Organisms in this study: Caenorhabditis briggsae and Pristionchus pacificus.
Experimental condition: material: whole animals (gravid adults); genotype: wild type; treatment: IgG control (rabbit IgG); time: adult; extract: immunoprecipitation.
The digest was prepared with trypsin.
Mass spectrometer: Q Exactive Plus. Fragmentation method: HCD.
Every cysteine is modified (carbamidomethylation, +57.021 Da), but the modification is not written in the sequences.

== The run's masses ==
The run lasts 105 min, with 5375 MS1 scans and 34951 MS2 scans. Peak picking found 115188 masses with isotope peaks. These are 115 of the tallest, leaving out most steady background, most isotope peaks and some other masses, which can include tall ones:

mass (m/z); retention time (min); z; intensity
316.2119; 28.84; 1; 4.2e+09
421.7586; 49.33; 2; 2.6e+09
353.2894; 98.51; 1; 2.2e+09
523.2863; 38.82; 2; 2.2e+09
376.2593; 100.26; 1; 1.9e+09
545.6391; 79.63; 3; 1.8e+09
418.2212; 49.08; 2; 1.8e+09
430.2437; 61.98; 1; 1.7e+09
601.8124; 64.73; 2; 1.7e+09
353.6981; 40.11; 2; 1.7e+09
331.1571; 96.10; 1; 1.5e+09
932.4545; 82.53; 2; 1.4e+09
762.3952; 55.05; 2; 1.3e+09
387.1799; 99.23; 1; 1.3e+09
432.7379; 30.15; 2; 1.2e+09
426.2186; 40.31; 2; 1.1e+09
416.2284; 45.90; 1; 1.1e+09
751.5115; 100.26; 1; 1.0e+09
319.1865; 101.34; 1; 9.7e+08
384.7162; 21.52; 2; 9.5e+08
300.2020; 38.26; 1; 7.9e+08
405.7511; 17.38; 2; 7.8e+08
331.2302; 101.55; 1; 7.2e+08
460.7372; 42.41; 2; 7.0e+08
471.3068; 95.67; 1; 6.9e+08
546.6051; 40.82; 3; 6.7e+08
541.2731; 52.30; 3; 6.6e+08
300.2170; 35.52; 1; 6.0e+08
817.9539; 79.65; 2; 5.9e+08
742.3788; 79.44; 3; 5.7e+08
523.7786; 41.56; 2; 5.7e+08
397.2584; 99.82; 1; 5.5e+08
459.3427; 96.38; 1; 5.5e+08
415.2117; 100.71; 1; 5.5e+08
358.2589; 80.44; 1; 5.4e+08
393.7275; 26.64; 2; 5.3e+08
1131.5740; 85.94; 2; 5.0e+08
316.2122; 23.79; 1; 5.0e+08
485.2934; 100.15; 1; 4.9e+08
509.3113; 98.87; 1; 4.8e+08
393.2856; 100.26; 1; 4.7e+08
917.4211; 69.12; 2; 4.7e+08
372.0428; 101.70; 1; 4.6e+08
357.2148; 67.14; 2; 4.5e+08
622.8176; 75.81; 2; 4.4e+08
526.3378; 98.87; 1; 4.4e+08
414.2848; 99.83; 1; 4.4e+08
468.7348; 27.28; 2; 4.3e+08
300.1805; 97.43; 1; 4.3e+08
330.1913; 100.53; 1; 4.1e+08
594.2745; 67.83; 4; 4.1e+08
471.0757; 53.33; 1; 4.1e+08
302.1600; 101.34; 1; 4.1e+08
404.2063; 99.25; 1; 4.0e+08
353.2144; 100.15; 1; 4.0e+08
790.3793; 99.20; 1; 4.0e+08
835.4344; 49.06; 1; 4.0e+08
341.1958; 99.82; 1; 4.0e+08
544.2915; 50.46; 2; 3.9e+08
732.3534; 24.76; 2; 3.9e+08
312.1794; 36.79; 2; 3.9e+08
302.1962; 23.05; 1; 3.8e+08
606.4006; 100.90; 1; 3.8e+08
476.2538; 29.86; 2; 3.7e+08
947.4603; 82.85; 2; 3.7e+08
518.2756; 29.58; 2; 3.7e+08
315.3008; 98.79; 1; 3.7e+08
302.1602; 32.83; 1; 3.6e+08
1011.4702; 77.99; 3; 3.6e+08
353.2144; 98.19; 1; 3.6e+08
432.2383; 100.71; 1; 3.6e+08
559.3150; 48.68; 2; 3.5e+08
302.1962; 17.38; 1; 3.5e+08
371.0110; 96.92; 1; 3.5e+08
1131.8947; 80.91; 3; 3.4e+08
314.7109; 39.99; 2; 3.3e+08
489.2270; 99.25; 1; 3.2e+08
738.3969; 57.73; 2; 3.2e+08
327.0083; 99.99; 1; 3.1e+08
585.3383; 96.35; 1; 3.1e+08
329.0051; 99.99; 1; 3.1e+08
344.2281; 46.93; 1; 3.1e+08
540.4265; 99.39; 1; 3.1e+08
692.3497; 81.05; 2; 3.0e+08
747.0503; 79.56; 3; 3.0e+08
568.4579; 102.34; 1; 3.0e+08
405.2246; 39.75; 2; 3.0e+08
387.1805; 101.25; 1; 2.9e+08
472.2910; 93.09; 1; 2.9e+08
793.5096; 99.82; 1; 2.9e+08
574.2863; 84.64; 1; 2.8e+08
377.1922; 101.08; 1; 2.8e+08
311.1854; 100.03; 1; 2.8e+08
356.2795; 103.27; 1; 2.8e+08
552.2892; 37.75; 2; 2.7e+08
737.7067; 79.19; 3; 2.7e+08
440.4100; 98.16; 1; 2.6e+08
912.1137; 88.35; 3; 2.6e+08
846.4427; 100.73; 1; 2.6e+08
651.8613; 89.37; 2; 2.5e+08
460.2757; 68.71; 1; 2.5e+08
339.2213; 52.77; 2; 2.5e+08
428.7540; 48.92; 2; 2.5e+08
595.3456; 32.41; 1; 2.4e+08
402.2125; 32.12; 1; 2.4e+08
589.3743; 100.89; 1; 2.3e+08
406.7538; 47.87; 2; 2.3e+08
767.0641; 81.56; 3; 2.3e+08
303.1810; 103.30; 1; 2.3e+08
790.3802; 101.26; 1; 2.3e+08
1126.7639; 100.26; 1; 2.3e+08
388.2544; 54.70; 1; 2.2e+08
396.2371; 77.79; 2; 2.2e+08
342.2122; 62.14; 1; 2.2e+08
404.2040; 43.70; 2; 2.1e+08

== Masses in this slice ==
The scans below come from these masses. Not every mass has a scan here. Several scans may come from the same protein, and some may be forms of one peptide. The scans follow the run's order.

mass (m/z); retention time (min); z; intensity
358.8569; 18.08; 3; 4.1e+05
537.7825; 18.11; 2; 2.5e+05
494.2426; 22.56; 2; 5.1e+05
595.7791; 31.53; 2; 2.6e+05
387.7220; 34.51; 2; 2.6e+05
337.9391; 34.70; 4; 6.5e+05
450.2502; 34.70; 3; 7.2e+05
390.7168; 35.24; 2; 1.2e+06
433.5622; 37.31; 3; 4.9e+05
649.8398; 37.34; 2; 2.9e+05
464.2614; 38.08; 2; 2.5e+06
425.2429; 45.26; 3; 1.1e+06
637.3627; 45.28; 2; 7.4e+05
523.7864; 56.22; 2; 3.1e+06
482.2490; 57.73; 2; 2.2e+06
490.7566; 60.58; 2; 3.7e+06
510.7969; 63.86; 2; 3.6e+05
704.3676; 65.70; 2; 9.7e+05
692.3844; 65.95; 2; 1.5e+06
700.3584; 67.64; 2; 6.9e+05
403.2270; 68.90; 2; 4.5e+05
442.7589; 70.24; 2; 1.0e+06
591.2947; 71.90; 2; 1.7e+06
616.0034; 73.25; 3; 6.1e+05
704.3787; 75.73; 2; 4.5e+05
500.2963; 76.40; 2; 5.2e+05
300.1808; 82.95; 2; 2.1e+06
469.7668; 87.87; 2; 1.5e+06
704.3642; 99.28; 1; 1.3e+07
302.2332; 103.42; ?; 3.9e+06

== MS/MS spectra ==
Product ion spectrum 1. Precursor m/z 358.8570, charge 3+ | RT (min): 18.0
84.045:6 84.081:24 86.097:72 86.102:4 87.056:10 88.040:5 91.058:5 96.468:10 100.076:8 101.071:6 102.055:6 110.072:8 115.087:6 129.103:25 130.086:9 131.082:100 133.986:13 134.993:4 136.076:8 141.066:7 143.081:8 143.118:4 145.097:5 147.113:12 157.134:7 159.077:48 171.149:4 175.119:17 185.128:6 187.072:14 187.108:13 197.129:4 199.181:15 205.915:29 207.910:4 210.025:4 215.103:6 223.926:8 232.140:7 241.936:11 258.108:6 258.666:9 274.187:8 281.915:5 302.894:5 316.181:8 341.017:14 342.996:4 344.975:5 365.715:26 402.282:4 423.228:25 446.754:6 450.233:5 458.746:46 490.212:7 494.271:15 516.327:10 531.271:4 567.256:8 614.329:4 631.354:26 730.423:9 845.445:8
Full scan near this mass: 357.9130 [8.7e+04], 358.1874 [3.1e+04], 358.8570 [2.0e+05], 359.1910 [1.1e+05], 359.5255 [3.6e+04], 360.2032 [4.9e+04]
Labelled peaks: [(84.08, "Imm-K-17"), (87.06, "Imm-N"), (88.04, "Imm-D"), (115.09, "int. AA-28"), (131.08, "a2"), (141.07, "b2-18"), (143.08, "int. AA"), (159.08, "b2"), (175.12, "y1"), (187.07, "int. AD"), (187.11, "int. DV-28"), (215.10, "int. DV"), (258.11, "int. AAD"), (258.67, "y4^2+"), (274.19, "y2"), (316.18, "y5^2+"), (365.72, "y6^2+"), (402.28, "y3"), (423.23, "y7^2+"), (450.23, "y8-17^2+"), (458.75, "y8^2+"), (516.33, "y4"), (614.33, "y5-17"), (631.35, "y5"), (730.42, "y6"), (845.45, "y7")]
Call: SAADVDNKVR, probability 99%
Protein: medium-chain acyl-CoA dehydrogenase (WBGene00304897, A0A8R1V587, Pristionchus pacificus)

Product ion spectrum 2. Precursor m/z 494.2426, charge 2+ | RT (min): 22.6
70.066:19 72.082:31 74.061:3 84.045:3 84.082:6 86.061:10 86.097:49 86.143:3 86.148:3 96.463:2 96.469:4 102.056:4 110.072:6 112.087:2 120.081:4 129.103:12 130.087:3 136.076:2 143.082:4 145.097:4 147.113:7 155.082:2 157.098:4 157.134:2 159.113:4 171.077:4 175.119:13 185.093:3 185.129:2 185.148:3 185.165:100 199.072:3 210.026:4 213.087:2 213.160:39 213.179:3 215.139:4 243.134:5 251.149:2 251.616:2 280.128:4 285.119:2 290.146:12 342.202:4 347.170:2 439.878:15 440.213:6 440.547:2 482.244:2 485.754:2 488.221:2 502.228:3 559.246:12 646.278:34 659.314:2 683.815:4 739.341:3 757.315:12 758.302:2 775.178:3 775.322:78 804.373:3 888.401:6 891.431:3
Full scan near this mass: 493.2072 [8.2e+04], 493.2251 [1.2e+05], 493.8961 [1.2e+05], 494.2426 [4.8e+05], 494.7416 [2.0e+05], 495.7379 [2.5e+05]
Labelled peaks: [(70.07, "Imm-P"), (72.08, "Imm-V"), (84.05, "Imm-E-18"), (86.10, "Imm-L/I"), (102.06, "Imm-E"), (112.09, "Imm-R-17"), (155.08, "int. GP"), (175.12, "y1"), (185.09, "int. PD-28"), (185.17, "a2"), (213.09, "int. PD"), (213.16, "b2"), (215.14, "int. IE-28"), (243.13, "int. IE"), (251.62, "y4^2+"), (280.13, "y5^2+"), (290.15, "y2"), (342.20, "b3"), (502.23, "y4"), (559.25, "y5"), (646.28, "y6"), (757.32, "y7-18"), (758.30, "y7-17"), (775.32, "y7"), (888.40, "y8")]
Call: VIESGPDDR, probability 99%
Protein: legumain (WBGene00304833, A0A8R1Z6K3, Pristionchus pacificus)

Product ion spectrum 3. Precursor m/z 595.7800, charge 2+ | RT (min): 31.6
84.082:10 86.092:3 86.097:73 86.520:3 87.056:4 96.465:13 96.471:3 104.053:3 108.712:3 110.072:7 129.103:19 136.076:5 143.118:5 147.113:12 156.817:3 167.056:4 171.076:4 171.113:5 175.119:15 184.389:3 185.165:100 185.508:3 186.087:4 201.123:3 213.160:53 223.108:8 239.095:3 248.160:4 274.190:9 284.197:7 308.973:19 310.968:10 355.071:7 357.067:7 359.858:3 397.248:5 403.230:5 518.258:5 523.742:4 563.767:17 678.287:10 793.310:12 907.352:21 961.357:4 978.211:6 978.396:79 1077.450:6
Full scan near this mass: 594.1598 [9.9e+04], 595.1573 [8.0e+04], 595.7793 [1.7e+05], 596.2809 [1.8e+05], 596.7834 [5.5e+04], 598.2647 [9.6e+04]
Labelled peaks: [(86.10, "Imm-L/I"), (87.06, "Imm-N"), (143.12, "int. VA-28"), (171.11, "int. VA"), (175.12, "y1"), (185.17, "a2"), (186.09, "int. AN"), (213.16, "b2"), (274.19, "y2"), (284.20, "b3"), (403.23, "y3"), (518.26, "y4"), (678.29, "y5"), (793.31, "y6"), (907.35, "y7"), (961.36, "y8-17"), (978.40, "y8"), (1077.45, "y9")]
Call: IVANDCDEVR, probability 99%
Protein: Structural maintenance of chromosomes protein (WBGene00107491, A0A2A6C9D1, Pristionchus pacificus)

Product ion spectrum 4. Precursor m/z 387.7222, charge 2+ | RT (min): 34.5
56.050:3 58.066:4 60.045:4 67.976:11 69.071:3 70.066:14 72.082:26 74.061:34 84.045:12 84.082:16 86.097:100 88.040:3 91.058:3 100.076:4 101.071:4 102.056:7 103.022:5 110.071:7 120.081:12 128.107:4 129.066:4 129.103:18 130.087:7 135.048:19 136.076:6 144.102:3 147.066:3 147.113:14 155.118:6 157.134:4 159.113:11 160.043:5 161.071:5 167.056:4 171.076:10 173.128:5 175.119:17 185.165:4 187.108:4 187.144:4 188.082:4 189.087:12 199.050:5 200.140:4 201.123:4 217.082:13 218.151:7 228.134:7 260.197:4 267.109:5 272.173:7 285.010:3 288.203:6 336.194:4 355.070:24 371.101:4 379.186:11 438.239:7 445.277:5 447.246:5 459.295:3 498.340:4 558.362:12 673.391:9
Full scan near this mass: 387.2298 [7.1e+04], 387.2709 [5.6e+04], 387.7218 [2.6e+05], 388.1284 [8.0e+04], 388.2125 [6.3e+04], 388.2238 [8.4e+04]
Labelled peaks: [(74.06, "a1"), (84.08, "Imm-K-17"), (86.10, "Imm-L/I"), (88.04, "Imm-D"), (129.10, "y1-18"), (130.09, "y1-17"), (147.11, "y1"), (189.09, "a2"), (200.14, "y2-18"), (201.12, "y2-17"), (217.08, "b2"), (218.15, "y2"), (445.28, "y4"), (558.36, "y5"), (673.39, "y6")]
Call: TDINIAK, probability 85%
Protein: Structural maintenance of chromosomes protein (WBGene00107491, A0A2A6C9D1, Pristionchus pacificus)

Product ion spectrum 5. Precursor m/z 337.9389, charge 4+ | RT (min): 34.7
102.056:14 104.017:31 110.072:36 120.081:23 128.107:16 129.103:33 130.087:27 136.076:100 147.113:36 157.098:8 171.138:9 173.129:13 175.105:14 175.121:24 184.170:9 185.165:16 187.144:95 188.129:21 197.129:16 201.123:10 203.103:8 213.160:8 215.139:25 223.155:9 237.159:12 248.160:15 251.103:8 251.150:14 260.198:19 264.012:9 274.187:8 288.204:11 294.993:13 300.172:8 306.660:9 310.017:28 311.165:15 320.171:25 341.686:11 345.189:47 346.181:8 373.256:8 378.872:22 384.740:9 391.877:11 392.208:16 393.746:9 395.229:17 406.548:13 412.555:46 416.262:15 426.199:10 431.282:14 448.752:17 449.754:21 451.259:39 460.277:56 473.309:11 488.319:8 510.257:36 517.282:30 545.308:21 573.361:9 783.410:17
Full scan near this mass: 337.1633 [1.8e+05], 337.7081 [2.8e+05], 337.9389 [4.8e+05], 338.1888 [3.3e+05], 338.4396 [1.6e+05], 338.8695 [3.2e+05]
Labelled peaks: [(102.06, "Imm-E"), (110.07, "Imm-H"), (175.12, "y1"), (187.14, "a2"), (197.13, "b2-18"), (215.14, "b2"), (341.69, "y5^2+"), (345.19, "y8^3+"), (378.87, "y9^3+"), (392.21, "y6^2+"), (412.56, "y10^3+"), (416.26, "y3"), (448.75, "y7^2+"), (517.28, "y8^2+"), (545.31, "y4"), (783.41, "y6")]
Call: ITTHLTHELQR, probability 98%
Protein: Acaa-2 (WBGene00305199, A0A8R1V3G5, Pristionchus pacificus)

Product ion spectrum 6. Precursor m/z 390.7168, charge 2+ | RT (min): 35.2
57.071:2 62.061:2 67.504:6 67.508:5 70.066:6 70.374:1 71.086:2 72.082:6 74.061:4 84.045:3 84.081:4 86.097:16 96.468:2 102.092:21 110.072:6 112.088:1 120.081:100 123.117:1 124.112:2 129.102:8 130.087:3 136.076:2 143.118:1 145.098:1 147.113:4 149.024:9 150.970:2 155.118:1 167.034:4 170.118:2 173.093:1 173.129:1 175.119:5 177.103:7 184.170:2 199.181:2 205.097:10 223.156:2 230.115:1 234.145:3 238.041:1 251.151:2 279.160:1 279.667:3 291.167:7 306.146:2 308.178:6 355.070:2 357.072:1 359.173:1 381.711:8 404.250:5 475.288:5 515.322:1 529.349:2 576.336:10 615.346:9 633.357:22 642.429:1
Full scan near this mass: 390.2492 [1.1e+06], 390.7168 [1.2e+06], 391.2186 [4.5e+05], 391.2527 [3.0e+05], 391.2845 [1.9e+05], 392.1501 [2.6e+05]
Labelled peaks: [(74.06, "Imm-T"), (84.08, "Imm-K-17"), (86.10, "Imm-L/I"), (120.08, "Imm-F"), (129.10, "y1-18"), (130.09, "y1-17"), (145.10, "int. TA-28"), (147.11, "y1"), (173.09, "int. TA"), (177.10, "a2"), (205.10, "b2"), (230.12, "int. GTA"), (234.15, "y2"), (279.67, "y6-18^2+"), (291.17, "y3"), (306.15, "b3"), (308.18, "y7-18^2+"), (359.17, "b4-18"), (381.71, "prec-18^2+"), (404.25, "y4"), (475.29, "y5"), (576.34, "y6"), (615.35, "y7-18"), (633.36, "y7")]
Call: FGTALGSK, probability 99%
Protein: Acaa-2 (WBGene00305199, A0A8R1V3G5, Pristionchus pacificus)

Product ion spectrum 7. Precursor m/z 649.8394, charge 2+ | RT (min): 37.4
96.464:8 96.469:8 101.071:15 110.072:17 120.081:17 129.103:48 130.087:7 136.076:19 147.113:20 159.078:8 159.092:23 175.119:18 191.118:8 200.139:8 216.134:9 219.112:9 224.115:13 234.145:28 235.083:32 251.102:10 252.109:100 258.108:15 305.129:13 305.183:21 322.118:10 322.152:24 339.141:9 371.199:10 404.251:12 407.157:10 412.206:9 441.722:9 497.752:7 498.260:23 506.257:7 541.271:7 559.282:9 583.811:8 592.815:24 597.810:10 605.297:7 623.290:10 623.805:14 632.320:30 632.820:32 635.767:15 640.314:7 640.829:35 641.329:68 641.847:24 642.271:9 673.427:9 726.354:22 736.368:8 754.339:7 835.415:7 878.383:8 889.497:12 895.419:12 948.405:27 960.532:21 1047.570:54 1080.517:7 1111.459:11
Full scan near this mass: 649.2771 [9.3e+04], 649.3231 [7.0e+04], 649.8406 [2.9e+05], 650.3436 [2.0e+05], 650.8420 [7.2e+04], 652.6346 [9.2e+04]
Labelled peaks: [(110.07, "Imm-H"), (129.10, "y1-18"), (130.09, "y1-17"), (147.11, "y1"), (159.08, "int. SA"), (216.13, "y2-18"), (224.12, "a2"), (234.15, "y2"), (235.08, "b2-17"), (252.11, "b2"), (305.18, "y3"), (322.12, "b3-17"), (339.14, "b3"), (404.25, "y4"), (497.75, "b10^2+"), (583.81, "y12-18^2+"), (592.82, "y12^2+"), (640.83, "prec-18^2+"), (641.33, "prec-17^2+"), (673.43, "y7"), (889.50, "y9"), (895.42, "b9"), (960.53, "y10"), (1047.57, "y11")]
Call: NHSATDLGVVASK, probability 99%
Protein: Acaa-2 (WBGene00305199, A0A8R1V3G5, Pristionchus pacificus)

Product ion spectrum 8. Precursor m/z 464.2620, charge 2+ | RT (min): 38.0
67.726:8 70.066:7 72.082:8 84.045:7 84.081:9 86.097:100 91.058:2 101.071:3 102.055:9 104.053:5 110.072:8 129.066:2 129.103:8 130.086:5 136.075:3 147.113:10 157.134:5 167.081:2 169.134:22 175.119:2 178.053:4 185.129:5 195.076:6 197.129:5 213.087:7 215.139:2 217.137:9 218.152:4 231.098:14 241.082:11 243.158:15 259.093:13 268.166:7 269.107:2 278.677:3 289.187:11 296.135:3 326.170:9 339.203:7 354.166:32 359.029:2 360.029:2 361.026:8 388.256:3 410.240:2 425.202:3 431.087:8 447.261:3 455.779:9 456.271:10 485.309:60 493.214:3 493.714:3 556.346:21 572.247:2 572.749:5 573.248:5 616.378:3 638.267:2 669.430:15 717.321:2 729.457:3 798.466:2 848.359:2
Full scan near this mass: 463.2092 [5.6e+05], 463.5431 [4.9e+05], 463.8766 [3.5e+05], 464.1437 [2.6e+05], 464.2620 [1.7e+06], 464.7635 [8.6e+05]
Labelled peaks: [(70.07, "Imm-P"), (72.08, "Imm-V"), (84.05, "Imm-E-18"), (84.08, "Imm-K-17"), (86.10, "Imm-L/I"), (102.06, "a1"), (129.10, "y1-18"), (130.09, "y1-17"), (147.11, "y1"), (157.13, "int. LA-28"), (169.13, "int. PV-28"), (185.13, "int. LA"), (197.13, "int. PV"), (218.15, "y2"), (231.10, "a2"), (241.08, "b2-18"), (243.16, "y5^2+"), (259.09, "b2"), (268.17, "int. APV"), (278.68, "y6^2+"), (289.19, "y3"), (339.20, "int. APVA"), (354.17, "b3-18"), (388.26, "y4"), (425.20, "b4-18"), (485.31, "y5"), (556.35, "y6"), (669.43, "y7"), (798.47, "y8")]
Call: EELAPVAAK, probability 99%
Protein: medium-chain acyl-CoA dehydrogenase (WBGene00304897, A0A8R1V587, Pristionchus pacificus)

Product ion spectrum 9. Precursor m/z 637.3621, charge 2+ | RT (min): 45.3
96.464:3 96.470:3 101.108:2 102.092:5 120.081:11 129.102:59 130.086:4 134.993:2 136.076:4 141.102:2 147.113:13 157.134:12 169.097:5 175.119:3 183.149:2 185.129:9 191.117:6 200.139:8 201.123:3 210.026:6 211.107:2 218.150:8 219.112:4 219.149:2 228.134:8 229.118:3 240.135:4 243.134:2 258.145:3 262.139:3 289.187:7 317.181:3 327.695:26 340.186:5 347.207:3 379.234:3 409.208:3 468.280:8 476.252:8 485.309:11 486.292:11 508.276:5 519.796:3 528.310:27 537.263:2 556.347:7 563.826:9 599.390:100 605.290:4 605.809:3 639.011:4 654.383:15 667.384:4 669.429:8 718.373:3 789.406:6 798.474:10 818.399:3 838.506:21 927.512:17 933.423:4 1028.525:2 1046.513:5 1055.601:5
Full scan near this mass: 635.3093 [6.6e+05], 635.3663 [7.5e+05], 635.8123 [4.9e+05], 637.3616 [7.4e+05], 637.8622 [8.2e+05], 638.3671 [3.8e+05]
Against scan 8, this peptide measures about 346.20 Da heavier. Shared peaks include that scan's y1, y2, y3, y5, y6, y7 and y8. Shifted by that mass: scan 8's b2 to 605.29 (b5 here).
Labelled peaks: [(101.11, "Imm-K"), (120.08, "Imm-F"), (129.10, "y1-18"), (130.09, "y1-17"), (147.11, "y1"), (191.12, "a2"), (200.14, "y2-18"), (201.12, "y2-17"), (218.15, "y2"), (219.11, "b2"), (289.19, "y3"), (347.21, "b3"), (468.28, "y5-17"), (476.25, "b4"), (485.31, "y5"), (519.80, "y10-17^2+"), (528.31, "y10^2+"), (556.35, "y6"), (563.83, "y11^2+"), (605.29, "b5"), (669.43, "y7"), (718.37, "b6"), (789.41, "b7"), (798.47, "y8"), (927.51, "y9"), (1055.60, "y10")]
Call: FAKEELAPVAAK, probability 99%
Protein: medium-chain acyl-CoA dehydrogenase (WBGene00304897, A0A8R1V587, Pristionchus pacificus)

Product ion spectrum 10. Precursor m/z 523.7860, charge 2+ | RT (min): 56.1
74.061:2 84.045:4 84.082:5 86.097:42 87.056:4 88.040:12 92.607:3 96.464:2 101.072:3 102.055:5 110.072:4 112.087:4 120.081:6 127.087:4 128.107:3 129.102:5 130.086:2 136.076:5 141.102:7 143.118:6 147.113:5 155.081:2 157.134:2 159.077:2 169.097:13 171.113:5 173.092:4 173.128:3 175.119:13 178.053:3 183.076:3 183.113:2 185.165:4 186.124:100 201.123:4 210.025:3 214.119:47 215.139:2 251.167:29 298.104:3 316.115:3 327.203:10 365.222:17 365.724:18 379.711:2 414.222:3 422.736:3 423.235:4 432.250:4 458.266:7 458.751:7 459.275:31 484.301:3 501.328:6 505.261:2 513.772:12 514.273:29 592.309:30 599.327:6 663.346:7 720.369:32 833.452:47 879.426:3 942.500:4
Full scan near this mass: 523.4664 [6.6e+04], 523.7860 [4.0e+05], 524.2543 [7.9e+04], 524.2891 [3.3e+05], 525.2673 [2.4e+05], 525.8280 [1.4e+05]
Labelled peaks: [(84.08, "Imm-K-17"), (86.10, "Imm-L/I"), (87.06, "a1"), (120.08, "Imm-F"), (127.09, "int. PG-28"), (129.10, "y1-18"), (130.09, "y1-17"), (141.10, "int. AP-28"), (143.12, "int. LG-28"), (147.11, "y1"), (155.08, "int. PG"), (169.10, "int. AP"), (171.11, "int. LG"), (186.12, "a2"), (214.12, "b2"), (327.20, "b3"), (592.31, "y6"), (663.35, "y7"), (720.37, "y8"), (833.45, "y9")]
Call: NVLGAPGSGFK, probability 99%
Protein: medium-chain acyl-CoA dehydrogenase (WBGene00304897, A0A8R1V587, Pristionchus pacificus)

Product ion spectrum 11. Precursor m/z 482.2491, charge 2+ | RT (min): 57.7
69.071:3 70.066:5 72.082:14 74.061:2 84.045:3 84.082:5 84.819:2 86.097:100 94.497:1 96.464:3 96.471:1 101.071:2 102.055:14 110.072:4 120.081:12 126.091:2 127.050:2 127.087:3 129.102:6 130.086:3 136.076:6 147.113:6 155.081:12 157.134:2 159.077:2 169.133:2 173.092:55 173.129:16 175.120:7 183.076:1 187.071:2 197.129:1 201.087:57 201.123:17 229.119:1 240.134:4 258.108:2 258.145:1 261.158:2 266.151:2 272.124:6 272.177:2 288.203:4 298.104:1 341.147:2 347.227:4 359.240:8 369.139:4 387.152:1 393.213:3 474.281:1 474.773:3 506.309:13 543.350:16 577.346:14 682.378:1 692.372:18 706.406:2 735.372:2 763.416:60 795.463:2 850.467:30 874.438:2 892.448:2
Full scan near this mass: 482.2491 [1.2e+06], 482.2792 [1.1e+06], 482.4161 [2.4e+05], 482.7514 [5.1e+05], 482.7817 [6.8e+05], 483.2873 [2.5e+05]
Labelled peaks: [(84.05, "Imm-E-18"), (86.10, "Imm-L/I"), (102.06, "Imm-E"), (120.08, "Imm-F"), (159.08, "int. AD-28"), (173.09, "a2"), (175.12, "y1"), (183.08, "b2-18"), (187.07, "int. AD"), (201.09, "b2"), (258.11, "int. ADA"), (272.12, "b3"), (288.20, "y2"), (359.24, "y3"), (369.14, "b4-18"), (387.15, "b4"), (506.31, "y4"), (577.35, "y5"), (692.37, "y6"), (763.42, "y7"), (874.44, "y8-18"), (892.45, "y8")]
Call: AEADAFALR, probability 99%
Protein: Acaa-2 (WBGene00305199, A0A8R1V3G5, Pristionchus pacificus)

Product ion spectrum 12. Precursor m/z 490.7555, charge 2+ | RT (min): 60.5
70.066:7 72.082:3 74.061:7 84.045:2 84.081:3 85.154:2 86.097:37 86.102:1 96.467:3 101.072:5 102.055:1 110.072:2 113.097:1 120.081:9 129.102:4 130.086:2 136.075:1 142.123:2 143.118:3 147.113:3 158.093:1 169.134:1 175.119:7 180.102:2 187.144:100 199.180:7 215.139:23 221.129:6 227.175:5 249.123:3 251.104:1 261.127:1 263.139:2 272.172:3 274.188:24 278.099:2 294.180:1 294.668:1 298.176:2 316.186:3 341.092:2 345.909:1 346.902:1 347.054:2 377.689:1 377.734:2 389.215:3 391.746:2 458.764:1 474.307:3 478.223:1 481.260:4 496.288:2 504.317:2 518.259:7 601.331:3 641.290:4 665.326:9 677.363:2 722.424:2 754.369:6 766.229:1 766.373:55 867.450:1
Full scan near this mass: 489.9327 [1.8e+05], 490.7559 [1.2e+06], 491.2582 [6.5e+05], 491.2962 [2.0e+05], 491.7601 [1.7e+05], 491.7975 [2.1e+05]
Labelled peaks: [(72.08, "Imm-V"), (74.06, "a1"), (84.05, "Imm-E-18"), (86.10, "Imm-L/I"), (102.06, "Imm-E"), (120.08, "Imm-F"), (158.09, "y1-17"), (175.12, "y1"), (187.14, "a2"), (215.14, "b2"), (221.13, "int. TF-28"), (249.12, "int. TF"), (274.19, "y2"), (298.18, "b3-18"), (316.19, "b3"), (389.22, "y3"), (518.26, "y4"), (665.33, "y5"), (766.37, "y6")]
Call: TITFEDVR, probability 99%
Protein: medium-chain acyl-CoA dehydrogenase (WBGene00304897, A0A8R1V587, Pristionchus pacificus) (or a close relative)

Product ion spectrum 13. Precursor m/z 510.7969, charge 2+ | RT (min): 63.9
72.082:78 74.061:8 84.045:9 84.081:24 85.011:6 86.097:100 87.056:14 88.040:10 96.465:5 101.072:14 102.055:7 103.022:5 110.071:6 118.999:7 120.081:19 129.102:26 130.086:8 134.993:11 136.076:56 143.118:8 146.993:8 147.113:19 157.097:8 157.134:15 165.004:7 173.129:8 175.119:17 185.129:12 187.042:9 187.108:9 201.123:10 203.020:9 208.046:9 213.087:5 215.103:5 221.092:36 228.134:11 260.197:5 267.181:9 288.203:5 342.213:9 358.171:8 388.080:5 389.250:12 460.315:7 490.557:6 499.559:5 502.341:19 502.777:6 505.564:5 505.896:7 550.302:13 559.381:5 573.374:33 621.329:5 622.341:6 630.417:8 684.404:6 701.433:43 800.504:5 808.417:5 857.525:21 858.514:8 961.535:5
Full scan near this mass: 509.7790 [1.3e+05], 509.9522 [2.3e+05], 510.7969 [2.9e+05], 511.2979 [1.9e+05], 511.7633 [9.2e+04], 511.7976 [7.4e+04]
Labelled peaks: [(72.08, "Imm-V"), (74.06, "Imm-T"), (84.05, "Imm-Q-17"), (86.10, "Imm-L/I"), (101.07, "Imm-Q"), (129.10, "int. GV-28"), (136.08, "Imm-Y"), (157.10, "int. GV"), (157.13, "int. AI-28"), (175.12, "y1"), (185.13, "int. AI"), (221.09, "b2"), (228.13, "int. VQ"), (288.20, "y2"), (342.21, "y6-18^2+"), (389.25, "y3"), (502.34, "y4"), (573.37, "y5"), (684.40, "y6-17"), (701.43, "y6"), (800.50, "y7"), (857.53, "y8")]
Call: YGVQAITIR, probability 99%
Protein: Uncharacterized protein (WBGene00305115, A0A8R1V3R6, Pristionchus pacificus)

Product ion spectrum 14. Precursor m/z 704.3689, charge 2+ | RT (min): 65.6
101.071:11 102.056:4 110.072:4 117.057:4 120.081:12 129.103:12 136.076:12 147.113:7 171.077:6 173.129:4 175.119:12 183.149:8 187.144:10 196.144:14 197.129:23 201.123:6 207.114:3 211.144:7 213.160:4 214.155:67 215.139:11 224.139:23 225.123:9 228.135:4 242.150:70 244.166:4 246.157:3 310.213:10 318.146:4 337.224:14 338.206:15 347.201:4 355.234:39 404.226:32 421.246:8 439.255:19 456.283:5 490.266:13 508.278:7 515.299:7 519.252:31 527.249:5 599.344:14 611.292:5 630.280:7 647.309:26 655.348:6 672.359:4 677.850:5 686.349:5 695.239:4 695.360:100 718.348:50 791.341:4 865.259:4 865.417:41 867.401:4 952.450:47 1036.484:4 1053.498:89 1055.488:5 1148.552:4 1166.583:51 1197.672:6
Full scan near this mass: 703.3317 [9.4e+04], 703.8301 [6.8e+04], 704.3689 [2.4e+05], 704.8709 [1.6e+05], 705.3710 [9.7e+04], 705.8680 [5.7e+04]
Labelled peaks: [(101.07, "a1"), (120.08, "Imm-F"), (175.12, "y1"), (187.14, "int. IT-28"), (197.13, "int. IT-18"), (214.16, "a2"), (215.14, "int. IT"), (224.14, "b2-18"), (225.12, "b2-17"), (242.15, "b2"), (246.16, "y2"), (337.22, "b3-18"), (338.21, "b3-17"), (347.20, "y3"), (355.23, "b3"), (404.23, "y4"), (439.26, "b4-17"), (456.28, "b4"), (519.25, "y5"), (527.25, "y10^2+"), (630.28, "y6-17"), (647.31, "y6"), (695.36, "prec-18^2+"), (718.35, "y7"), (865.42, "y8"), (952.45, "y9"), (1053.50, "y10"), (1166.58, "y11")]
Call: QLITSFAQN[Deamidated]GTAR, probability 99%
Protein: medium-chain acyl-CoA dehydrogenase (WBGene00304897, A0A8R1V587, Pristionchus pacificus)

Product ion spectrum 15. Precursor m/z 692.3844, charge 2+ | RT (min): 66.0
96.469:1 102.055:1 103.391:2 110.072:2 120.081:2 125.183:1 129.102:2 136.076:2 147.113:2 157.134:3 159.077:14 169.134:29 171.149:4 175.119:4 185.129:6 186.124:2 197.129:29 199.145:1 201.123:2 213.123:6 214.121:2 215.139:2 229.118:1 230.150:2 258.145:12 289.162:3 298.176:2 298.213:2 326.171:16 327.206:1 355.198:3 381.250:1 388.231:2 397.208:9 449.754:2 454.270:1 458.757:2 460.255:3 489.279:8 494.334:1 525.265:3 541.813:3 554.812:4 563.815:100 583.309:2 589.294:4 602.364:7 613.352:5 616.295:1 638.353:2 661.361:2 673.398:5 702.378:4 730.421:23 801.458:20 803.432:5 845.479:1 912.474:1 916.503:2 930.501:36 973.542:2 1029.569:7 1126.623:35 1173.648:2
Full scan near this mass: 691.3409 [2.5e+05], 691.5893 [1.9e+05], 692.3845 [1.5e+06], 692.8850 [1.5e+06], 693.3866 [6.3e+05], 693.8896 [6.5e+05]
Labelled peaks: [(102.06, "Imm-E"), (157.13, "int. AL-28"), (159.08, "b2"), (169.13, "int. VP-28"), (175.12, "y1"), (185.13, "int. AL"), (186.12, "int. VN-28"), (197.13, "int. VP"), (201.12, "int. TV"), (214.12, "int. VN"), (215.14, "int. LT"), (229.12, "int. VE"), (230.15, "a3"), (258.15, "b3"), (289.16, "y2"), (326.17, "int. PVE"), (327.21, "a4"), (355.20, "b4"), (388.23, "y3"), (397.21, "int. PVEA"), (454.27, "b5"), (489.28, "y4"), (525.27, "int. PVEAGA"), (554.81, "y11-18^2+"), (563.82, "y11^2+"), (583.31, "b6"), (602.36, "y5"), (613.35, "y12^2+"), (673.40, "y6"), (730.42, "y7"), (801.46, "y8"), (930.50, "y9"), (1029.57, "y10"), (1126.62, "y11")]
Call: TGVPVEAGALTVNR, probability 99%
Protein: Acaa-2 (WBGene00305199, A0A8R1V3G5, Pristionchus pacificus)

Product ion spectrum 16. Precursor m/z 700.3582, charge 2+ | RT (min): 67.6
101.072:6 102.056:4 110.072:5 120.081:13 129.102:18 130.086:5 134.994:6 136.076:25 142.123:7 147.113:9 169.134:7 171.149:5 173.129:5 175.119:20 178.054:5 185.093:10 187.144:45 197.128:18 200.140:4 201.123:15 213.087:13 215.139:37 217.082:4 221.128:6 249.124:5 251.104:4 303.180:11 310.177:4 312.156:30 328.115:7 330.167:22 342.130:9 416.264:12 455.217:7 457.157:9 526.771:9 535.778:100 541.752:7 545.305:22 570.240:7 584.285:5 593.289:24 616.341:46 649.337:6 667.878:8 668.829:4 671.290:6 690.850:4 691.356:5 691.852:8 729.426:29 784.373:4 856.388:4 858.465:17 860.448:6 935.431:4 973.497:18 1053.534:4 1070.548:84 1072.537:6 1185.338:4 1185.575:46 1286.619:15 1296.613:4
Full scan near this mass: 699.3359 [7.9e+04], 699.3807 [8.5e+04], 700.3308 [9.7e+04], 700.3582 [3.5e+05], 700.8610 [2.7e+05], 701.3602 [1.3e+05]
Labelled peaks: [(101.07, "Imm-Q"), (102.06, "Imm-E"), (175.12, "y1"), (185.09, "int. DP-28"), (187.14, "a2"), (197.13, "b2-18"), (213.09, "int. DP"), (215.14, "b2"), (217.08, "int. TD"), (303.18, "y2"), (312.16, "b3-18"), (328.12, "int. DPD"), (330.17, "b3"), (342.13, "int. PDE"), (416.26, "y3"), (455.22, "int. PDEL"), (457.16, "int. DPDE"), (526.77, "y9-18^2+"), (535.78, "y9^2+"), (545.31, "y4"), (584.29, "y10-18^2+"), (593.29, "y10^2+"), (616.34, "y5"), (671.29, "b6"), (691.36, "prec-18^2+"), (691.85, "prec-18^2+ iso1"), (729.43, "y6"), (784.37, "b7"), (858.47, "y7"), (973.50, "y8"), (1070.55, "y9"), (1185.58, "y10"), (1286.62, "y11")]
Call: ITDPDELAEIQR, probability 99%
Protein: Pre-mRNA-splicing factor Syf1/CRNKL1-like C-terminal HAT-repeats domain-containing protein (WBGene00276133, A0A2A6CSL0, Pristionchus pacificus)

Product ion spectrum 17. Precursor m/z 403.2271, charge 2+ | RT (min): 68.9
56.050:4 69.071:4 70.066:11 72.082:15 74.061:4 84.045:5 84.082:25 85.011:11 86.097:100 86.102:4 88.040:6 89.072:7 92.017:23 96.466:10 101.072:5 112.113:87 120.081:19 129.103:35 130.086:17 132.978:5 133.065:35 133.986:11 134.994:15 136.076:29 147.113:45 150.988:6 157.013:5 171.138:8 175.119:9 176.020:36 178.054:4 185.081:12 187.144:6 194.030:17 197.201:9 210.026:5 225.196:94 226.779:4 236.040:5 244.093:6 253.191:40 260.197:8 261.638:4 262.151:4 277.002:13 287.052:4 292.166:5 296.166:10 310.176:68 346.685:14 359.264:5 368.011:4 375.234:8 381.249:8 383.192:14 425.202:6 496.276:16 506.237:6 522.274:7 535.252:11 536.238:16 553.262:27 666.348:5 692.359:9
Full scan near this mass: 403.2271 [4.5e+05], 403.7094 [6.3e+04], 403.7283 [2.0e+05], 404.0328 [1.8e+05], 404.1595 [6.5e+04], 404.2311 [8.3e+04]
Labelled peaks: no ion series assigned
Call: no peptide assigned

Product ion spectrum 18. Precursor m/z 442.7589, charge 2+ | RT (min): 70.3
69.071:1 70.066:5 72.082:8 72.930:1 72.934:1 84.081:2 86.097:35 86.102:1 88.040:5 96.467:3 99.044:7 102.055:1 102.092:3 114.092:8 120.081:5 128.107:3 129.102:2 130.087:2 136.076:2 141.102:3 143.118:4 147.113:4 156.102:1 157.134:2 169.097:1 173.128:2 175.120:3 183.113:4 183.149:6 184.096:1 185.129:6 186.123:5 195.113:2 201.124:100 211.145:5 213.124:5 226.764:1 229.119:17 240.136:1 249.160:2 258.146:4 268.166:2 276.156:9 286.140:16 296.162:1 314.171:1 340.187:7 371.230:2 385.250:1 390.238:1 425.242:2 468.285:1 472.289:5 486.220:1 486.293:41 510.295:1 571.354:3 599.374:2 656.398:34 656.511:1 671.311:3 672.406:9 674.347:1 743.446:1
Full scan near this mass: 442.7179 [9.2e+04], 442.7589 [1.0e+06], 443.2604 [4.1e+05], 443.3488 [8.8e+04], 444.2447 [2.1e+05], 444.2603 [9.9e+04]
Labelled peaks: [(70.07, "Imm-P"), (84.08, "Imm-K-17"), (86.10, "Imm-L/I"), (88.04, "a1"), (102.06, "Imm-E"), (129.10, "y1-18"), (130.09, "y1-17"), (147.11, "y1"), (183.15, "int. IP-28"), (201.12, "a2"), (211.15, "int. IP"), (229.12, "b2"), (258.15, "a3"), (268.17, "int. GIP"), (276.16, "y2"), (286.14, "b3"), (340.19, "int. PIE"), (371.23, "y3-18"), (468.29, "y4-18"), (486.29, "y4"), (599.37, "y5"), (656.40, "y6")]
Call: DLGIPIEK, probability 99%
Protein: Acaa-2 (WBGene00305199, A0A8R1V3G5, Pristionchus pacificus)

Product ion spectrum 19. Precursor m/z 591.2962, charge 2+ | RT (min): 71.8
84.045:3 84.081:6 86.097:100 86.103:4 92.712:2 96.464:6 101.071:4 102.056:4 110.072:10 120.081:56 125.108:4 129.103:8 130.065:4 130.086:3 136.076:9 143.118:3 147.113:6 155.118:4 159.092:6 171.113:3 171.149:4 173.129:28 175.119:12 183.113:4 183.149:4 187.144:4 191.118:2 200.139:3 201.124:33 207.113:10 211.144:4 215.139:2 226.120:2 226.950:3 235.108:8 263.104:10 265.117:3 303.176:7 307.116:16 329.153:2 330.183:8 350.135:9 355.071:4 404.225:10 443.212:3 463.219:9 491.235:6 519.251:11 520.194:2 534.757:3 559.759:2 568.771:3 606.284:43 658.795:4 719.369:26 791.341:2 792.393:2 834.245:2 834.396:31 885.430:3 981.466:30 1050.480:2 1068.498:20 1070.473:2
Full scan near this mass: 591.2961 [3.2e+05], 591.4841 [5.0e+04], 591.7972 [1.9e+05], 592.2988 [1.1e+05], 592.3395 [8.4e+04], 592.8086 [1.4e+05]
Labelled peaks: [(84.05, "Imm-Q-17"), (86.10, "Imm-L/I"), (101.07, "Imm-Q"), (120.08, "Imm-F"), (173.13, "a2"), (175.12, "y1"), (183.11, "b2-18"), (201.12, "b2"), (207.11, "int. SF-28"), (235.11, "int. SF"), (263.10, "int. FD"), (303.18, "y2"), (330.18, "b3-18"), (350.14, "int. SFD"), (404.23, "y3"), (463.22, "b4"), (491.24, "y8^2+"), (519.25, "y4"), (534.76, "y9^2+"), (606.28, "y5"), (719.37, "y6"), (834.40, "y7"), (981.47, "y8"), (1050.48, "y9-18"), (1068.50, "y9")]
Call: LSFDLSDTQR, probability 99%
Protein: medium-chain acyl-CoA dehydrogenase (WBGene00304897, A0A8R1V587, Pristionchus pacificus)

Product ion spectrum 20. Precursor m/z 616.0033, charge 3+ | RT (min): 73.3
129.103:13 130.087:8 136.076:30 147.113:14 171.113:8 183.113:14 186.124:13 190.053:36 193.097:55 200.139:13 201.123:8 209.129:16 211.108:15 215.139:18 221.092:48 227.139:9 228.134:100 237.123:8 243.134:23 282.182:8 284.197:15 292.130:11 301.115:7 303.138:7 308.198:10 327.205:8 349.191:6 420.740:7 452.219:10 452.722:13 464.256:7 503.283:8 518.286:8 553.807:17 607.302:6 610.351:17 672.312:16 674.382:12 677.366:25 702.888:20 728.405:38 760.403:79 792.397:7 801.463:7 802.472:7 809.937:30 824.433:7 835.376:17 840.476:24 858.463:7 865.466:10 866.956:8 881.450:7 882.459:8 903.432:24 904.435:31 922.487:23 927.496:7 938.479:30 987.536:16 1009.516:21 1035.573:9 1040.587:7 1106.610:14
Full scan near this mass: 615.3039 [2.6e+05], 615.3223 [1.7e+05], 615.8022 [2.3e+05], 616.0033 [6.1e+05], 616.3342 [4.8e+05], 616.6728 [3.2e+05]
Labelled peaks: [(200.14, "a2"), (211.11, "b2-17"), (228.13, "b2"), (301.12, "int. N[Deamidated]GGA"), (327.21, "b3"), (518.29, "y11^2+"), (553.81, "y12^2+"), (610.35, "y13^2+"), (674.38, "y15^2+"), (702.89, "y16^2+"), (728.41, "y8"), (760.40, "y17^2+"), (809.94, "y18^2+"), (865.47, "y9"), (866.96, "y19^2+"), (922.49, "y10"), (1035.57, "y11"), (1106.61, "y12")]
Call: LNVN[Deamidated]GGAIALGHPLGASGAR, probability 99%
Protein: Acaa-2 (WBGene00305199, A0A8R1V3G5, Pristionchus pacificus)

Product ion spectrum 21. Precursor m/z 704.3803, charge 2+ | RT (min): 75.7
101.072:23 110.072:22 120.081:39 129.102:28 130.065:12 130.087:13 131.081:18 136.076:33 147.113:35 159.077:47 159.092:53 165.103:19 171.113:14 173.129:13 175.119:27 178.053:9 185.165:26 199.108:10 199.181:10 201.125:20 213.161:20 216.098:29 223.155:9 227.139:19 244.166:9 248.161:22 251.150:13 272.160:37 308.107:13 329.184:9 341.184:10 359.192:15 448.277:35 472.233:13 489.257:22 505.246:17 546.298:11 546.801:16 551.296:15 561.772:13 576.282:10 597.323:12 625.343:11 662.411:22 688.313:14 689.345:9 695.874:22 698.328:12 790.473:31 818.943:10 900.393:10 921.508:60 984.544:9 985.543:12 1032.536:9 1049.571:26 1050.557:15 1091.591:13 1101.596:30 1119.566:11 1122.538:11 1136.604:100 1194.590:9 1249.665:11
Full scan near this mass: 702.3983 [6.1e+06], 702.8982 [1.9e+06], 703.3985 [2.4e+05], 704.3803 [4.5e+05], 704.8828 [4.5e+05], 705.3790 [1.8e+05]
Labelled peaks: [(101.07, "Imm-Q"), (129.10, "y1-18"), (130.09, "y1-17"), (131.08, "a2"), (147.11, "y1"), (159.08, "b2"), (173.13, "int. IS-28"), (201.13, "int. IS"), (216.10, "int. SQ"), (244.17, "a3"), (248.16, "y2"), (272.16, "b3"), (329.18, "int. ISQ"), (341.18, "b4-18"), (359.19, "b4"), (448.28, "y4"), (625.34, "y11^2+"), (662.41, "y6"), (695.87, "prec-17^2+"), (790.47, "y7"), (921.51, "y8"), (1032.54, "y9-17"), (1049.57, "y9"), (1119.57, "y10-17"), (1136.60, "y10"), (1249.67, "y11")]
Call: SAISQMQTLSLTK, probability 99%
Protein: Hydrolase (WBGene00112058, A0A2A6CFL5, Pristionchus pacificus)

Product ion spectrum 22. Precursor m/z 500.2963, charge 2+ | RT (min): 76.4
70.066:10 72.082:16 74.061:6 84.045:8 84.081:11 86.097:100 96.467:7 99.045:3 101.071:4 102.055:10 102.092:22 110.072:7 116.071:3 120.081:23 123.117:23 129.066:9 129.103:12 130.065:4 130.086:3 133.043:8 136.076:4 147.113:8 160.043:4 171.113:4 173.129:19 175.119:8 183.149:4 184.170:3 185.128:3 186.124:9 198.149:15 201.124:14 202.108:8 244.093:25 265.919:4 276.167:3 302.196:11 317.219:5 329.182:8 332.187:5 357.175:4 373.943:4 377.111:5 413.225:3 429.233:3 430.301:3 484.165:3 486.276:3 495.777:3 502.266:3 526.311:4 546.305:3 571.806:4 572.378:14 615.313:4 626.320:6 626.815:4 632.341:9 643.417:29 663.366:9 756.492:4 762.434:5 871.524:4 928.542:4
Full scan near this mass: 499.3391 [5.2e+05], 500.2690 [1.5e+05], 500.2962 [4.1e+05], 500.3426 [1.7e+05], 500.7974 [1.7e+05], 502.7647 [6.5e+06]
Labelled peaks: [(84.05, "Imm-E-18"), (86.10, "Imm-L/I"), (101.07, "a1"), (102.06, "Imm-E"), (175.12, "y1"), (244.09, "b2"), (329.18, "a3"), (357.18, "b3"), (643.42, "y5"), (756.49, "y6"), (871.52, "y7")]
Call: QDLLLEIR, probability 30%
Protein: Ave-1 (WBGene00091246, A0A2A6BT85, Pristionchus pacificus), if the peptide is right

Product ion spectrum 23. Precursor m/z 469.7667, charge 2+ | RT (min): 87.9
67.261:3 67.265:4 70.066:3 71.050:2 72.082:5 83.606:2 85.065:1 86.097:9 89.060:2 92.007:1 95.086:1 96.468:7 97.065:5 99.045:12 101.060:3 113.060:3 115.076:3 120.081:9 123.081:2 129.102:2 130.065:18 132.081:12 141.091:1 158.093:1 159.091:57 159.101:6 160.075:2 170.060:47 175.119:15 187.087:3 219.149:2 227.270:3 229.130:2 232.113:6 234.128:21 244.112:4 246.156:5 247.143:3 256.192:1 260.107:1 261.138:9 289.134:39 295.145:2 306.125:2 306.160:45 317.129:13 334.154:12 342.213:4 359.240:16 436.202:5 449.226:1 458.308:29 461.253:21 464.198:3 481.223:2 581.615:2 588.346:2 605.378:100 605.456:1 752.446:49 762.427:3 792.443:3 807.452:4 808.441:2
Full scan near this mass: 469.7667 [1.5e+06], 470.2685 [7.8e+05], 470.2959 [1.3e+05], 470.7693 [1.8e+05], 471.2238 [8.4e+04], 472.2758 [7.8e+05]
Labelled peaks: [(72.08, "Imm-V"), (86.10, "Imm-L/I"), (120.08, "Imm-F"), (158.09, "y1-17"), (159.09, "Imm-W"), (175.12, "y1"), (219.15, "int. FV-28"), (229.13, "y2-17"), (246.16, "y2"), (247.14, "int. FV"), (295.15, "int. FF"), (306.16, "a2"), (334.15, "b2"), (342.21, "y3-17"), (359.24, "y3"), (458.31, "y4"), (461.25, "prec-17^2+"), (481.22, "b3"), (588.35, "y5-17"), (605.38, "y5"), (752.45, "y6")]
Call: WFFVLAR, probability 99%
Protein: medium-chain acyl-CoA dehydrogenase (WBGene00304897, A0A8R1V587, Pristionchus pacificus) (or a close relative)

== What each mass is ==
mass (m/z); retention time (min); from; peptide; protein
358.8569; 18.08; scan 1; SAADVDNKVR; medium-chain acyl-CoA dehydrogenase (A0A8R1V587)
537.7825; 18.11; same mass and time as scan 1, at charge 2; SAADVDNKVR; medium-chain acyl-CoA dehydrogenase (A0A8R1V587)
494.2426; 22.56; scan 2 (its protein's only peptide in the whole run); VIESGPDDR; legumain (A0A8R1Z6K3) (rests on one peptide)
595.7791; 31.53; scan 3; IVANDCDEVR; Structural maintenance of chromosomes protein (A0A2A6C9D1)
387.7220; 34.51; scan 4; TDINIAK; Structural maintenance of chromosomes protein (A0A2A6C9D1)
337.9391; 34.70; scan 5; ITTHLTHELQR; Acaa-2 (A0A8R1V3G5)
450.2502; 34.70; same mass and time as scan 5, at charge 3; ITTHLTHELQR; Acaa-2 (A0A8R1V3G5)
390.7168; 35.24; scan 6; FGTALGSK; Acaa-2 (A0A8R1V3G5)
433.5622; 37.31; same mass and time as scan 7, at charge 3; NHSATDLGVVASK; Acaa-2 (A0A8R1V3G5)
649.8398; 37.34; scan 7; NHSATDLGVVASK; Acaa-2 (A0A8R1V3G5)
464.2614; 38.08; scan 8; EELAPVAAK; medium-chain acyl-CoA dehydrogenase (A0A8R1V587)
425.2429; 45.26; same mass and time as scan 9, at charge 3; FAKEELAPVAAK; medium-chain acyl-CoA dehydrogenase (A0A8R1V587)
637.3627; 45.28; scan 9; FAKEELAPVAAK; medium-chain acyl-CoA dehydrogenase (A0A8R1V587)
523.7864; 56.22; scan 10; NVLGAPGSGFK; medium-chain acyl-CoA dehydrogenase (A0A8R1V587)
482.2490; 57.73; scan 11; AEADAFALR; Acaa-2 (A0A8R1V3G5)
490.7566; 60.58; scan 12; TITFEDVR; medium-chain acyl-CoA dehydrogenase (A0A8R1V587) (or a close relative)
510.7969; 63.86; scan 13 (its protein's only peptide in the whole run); YGVQAITIR; Uncharacterized protein (A0A8R1V3R6) (rests on one peptide)
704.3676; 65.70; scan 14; QLITSFAQN[Deamidated]GTAR; medium-chain acyl-CoA dehydrogenase (A0A8R1V587)
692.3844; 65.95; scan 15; TGVPVEAGALTVNR; Acaa-2 (A0A8R1V3G5)
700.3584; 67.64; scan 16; ITDPDELAEIQR; Pre-mRNA-splicing factor Syf1/CRNKL1-like C-terminal HAT-repeats domain-containing protein (A0A2A6CSL0)
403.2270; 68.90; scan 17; not assigned; -
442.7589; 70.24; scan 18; DLGIPIEK; Acaa-2 (A0A8R1V3G5)
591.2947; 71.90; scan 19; LSFDLSDTQR; medium-chain acyl-CoA dehydrogenase (A0A8R1V587)
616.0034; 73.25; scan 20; LNVN[Deamidated]GGAIALGHPLGASGAR; Acaa-2 (A0A8R1V3G5)
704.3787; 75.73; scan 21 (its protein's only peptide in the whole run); SAISQMQTLSLTK; Hydrolase (A0A2A6CFL5) (rests on one peptide)
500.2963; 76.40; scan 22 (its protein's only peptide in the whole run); QDLLLEIR (only a guess); Ave-1 (A0A2A6BT85), if the peptide is right (rests on one peptide)
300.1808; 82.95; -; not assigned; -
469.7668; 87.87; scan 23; WFFVLAR; medium-chain acyl-CoA dehydrogenase (A0A8R1V587) (or a close relative)
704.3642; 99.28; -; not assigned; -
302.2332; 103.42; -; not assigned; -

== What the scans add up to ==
- Scans 1, 8, 9, 10, 12, 14, 19 and 23: 8 peptides of medium-chain acyl-CoA dehydrogenase (WBGene00304897, A0A8R1V587, Pristionchus pacificus). These scans cover residues 22-31, 40-51, 185-191, 235-242, 247-257, 326-335 and 400-412 of its 413 residues. 2 of the peptides could also come from a close relative.
- Scans 3 and 4: 2 peptides of Structural maintenance of chromosomes protein (WBGene00107491, A0A2A6C9D1, Pristionchus pacificus). These scans cover residues 237-246 and 512-518 of its 1301 residues.
- Scans 5, 6, 7, 11, 15, 18 and 20: 7 peptides of Acaa-2 (WBGene00305199, A0A8R1V3G5, Pristionchus pacificus). These scans cover residues 25-37, 76-89, 133-140, 176-184 and 332-370 of its 395 residues.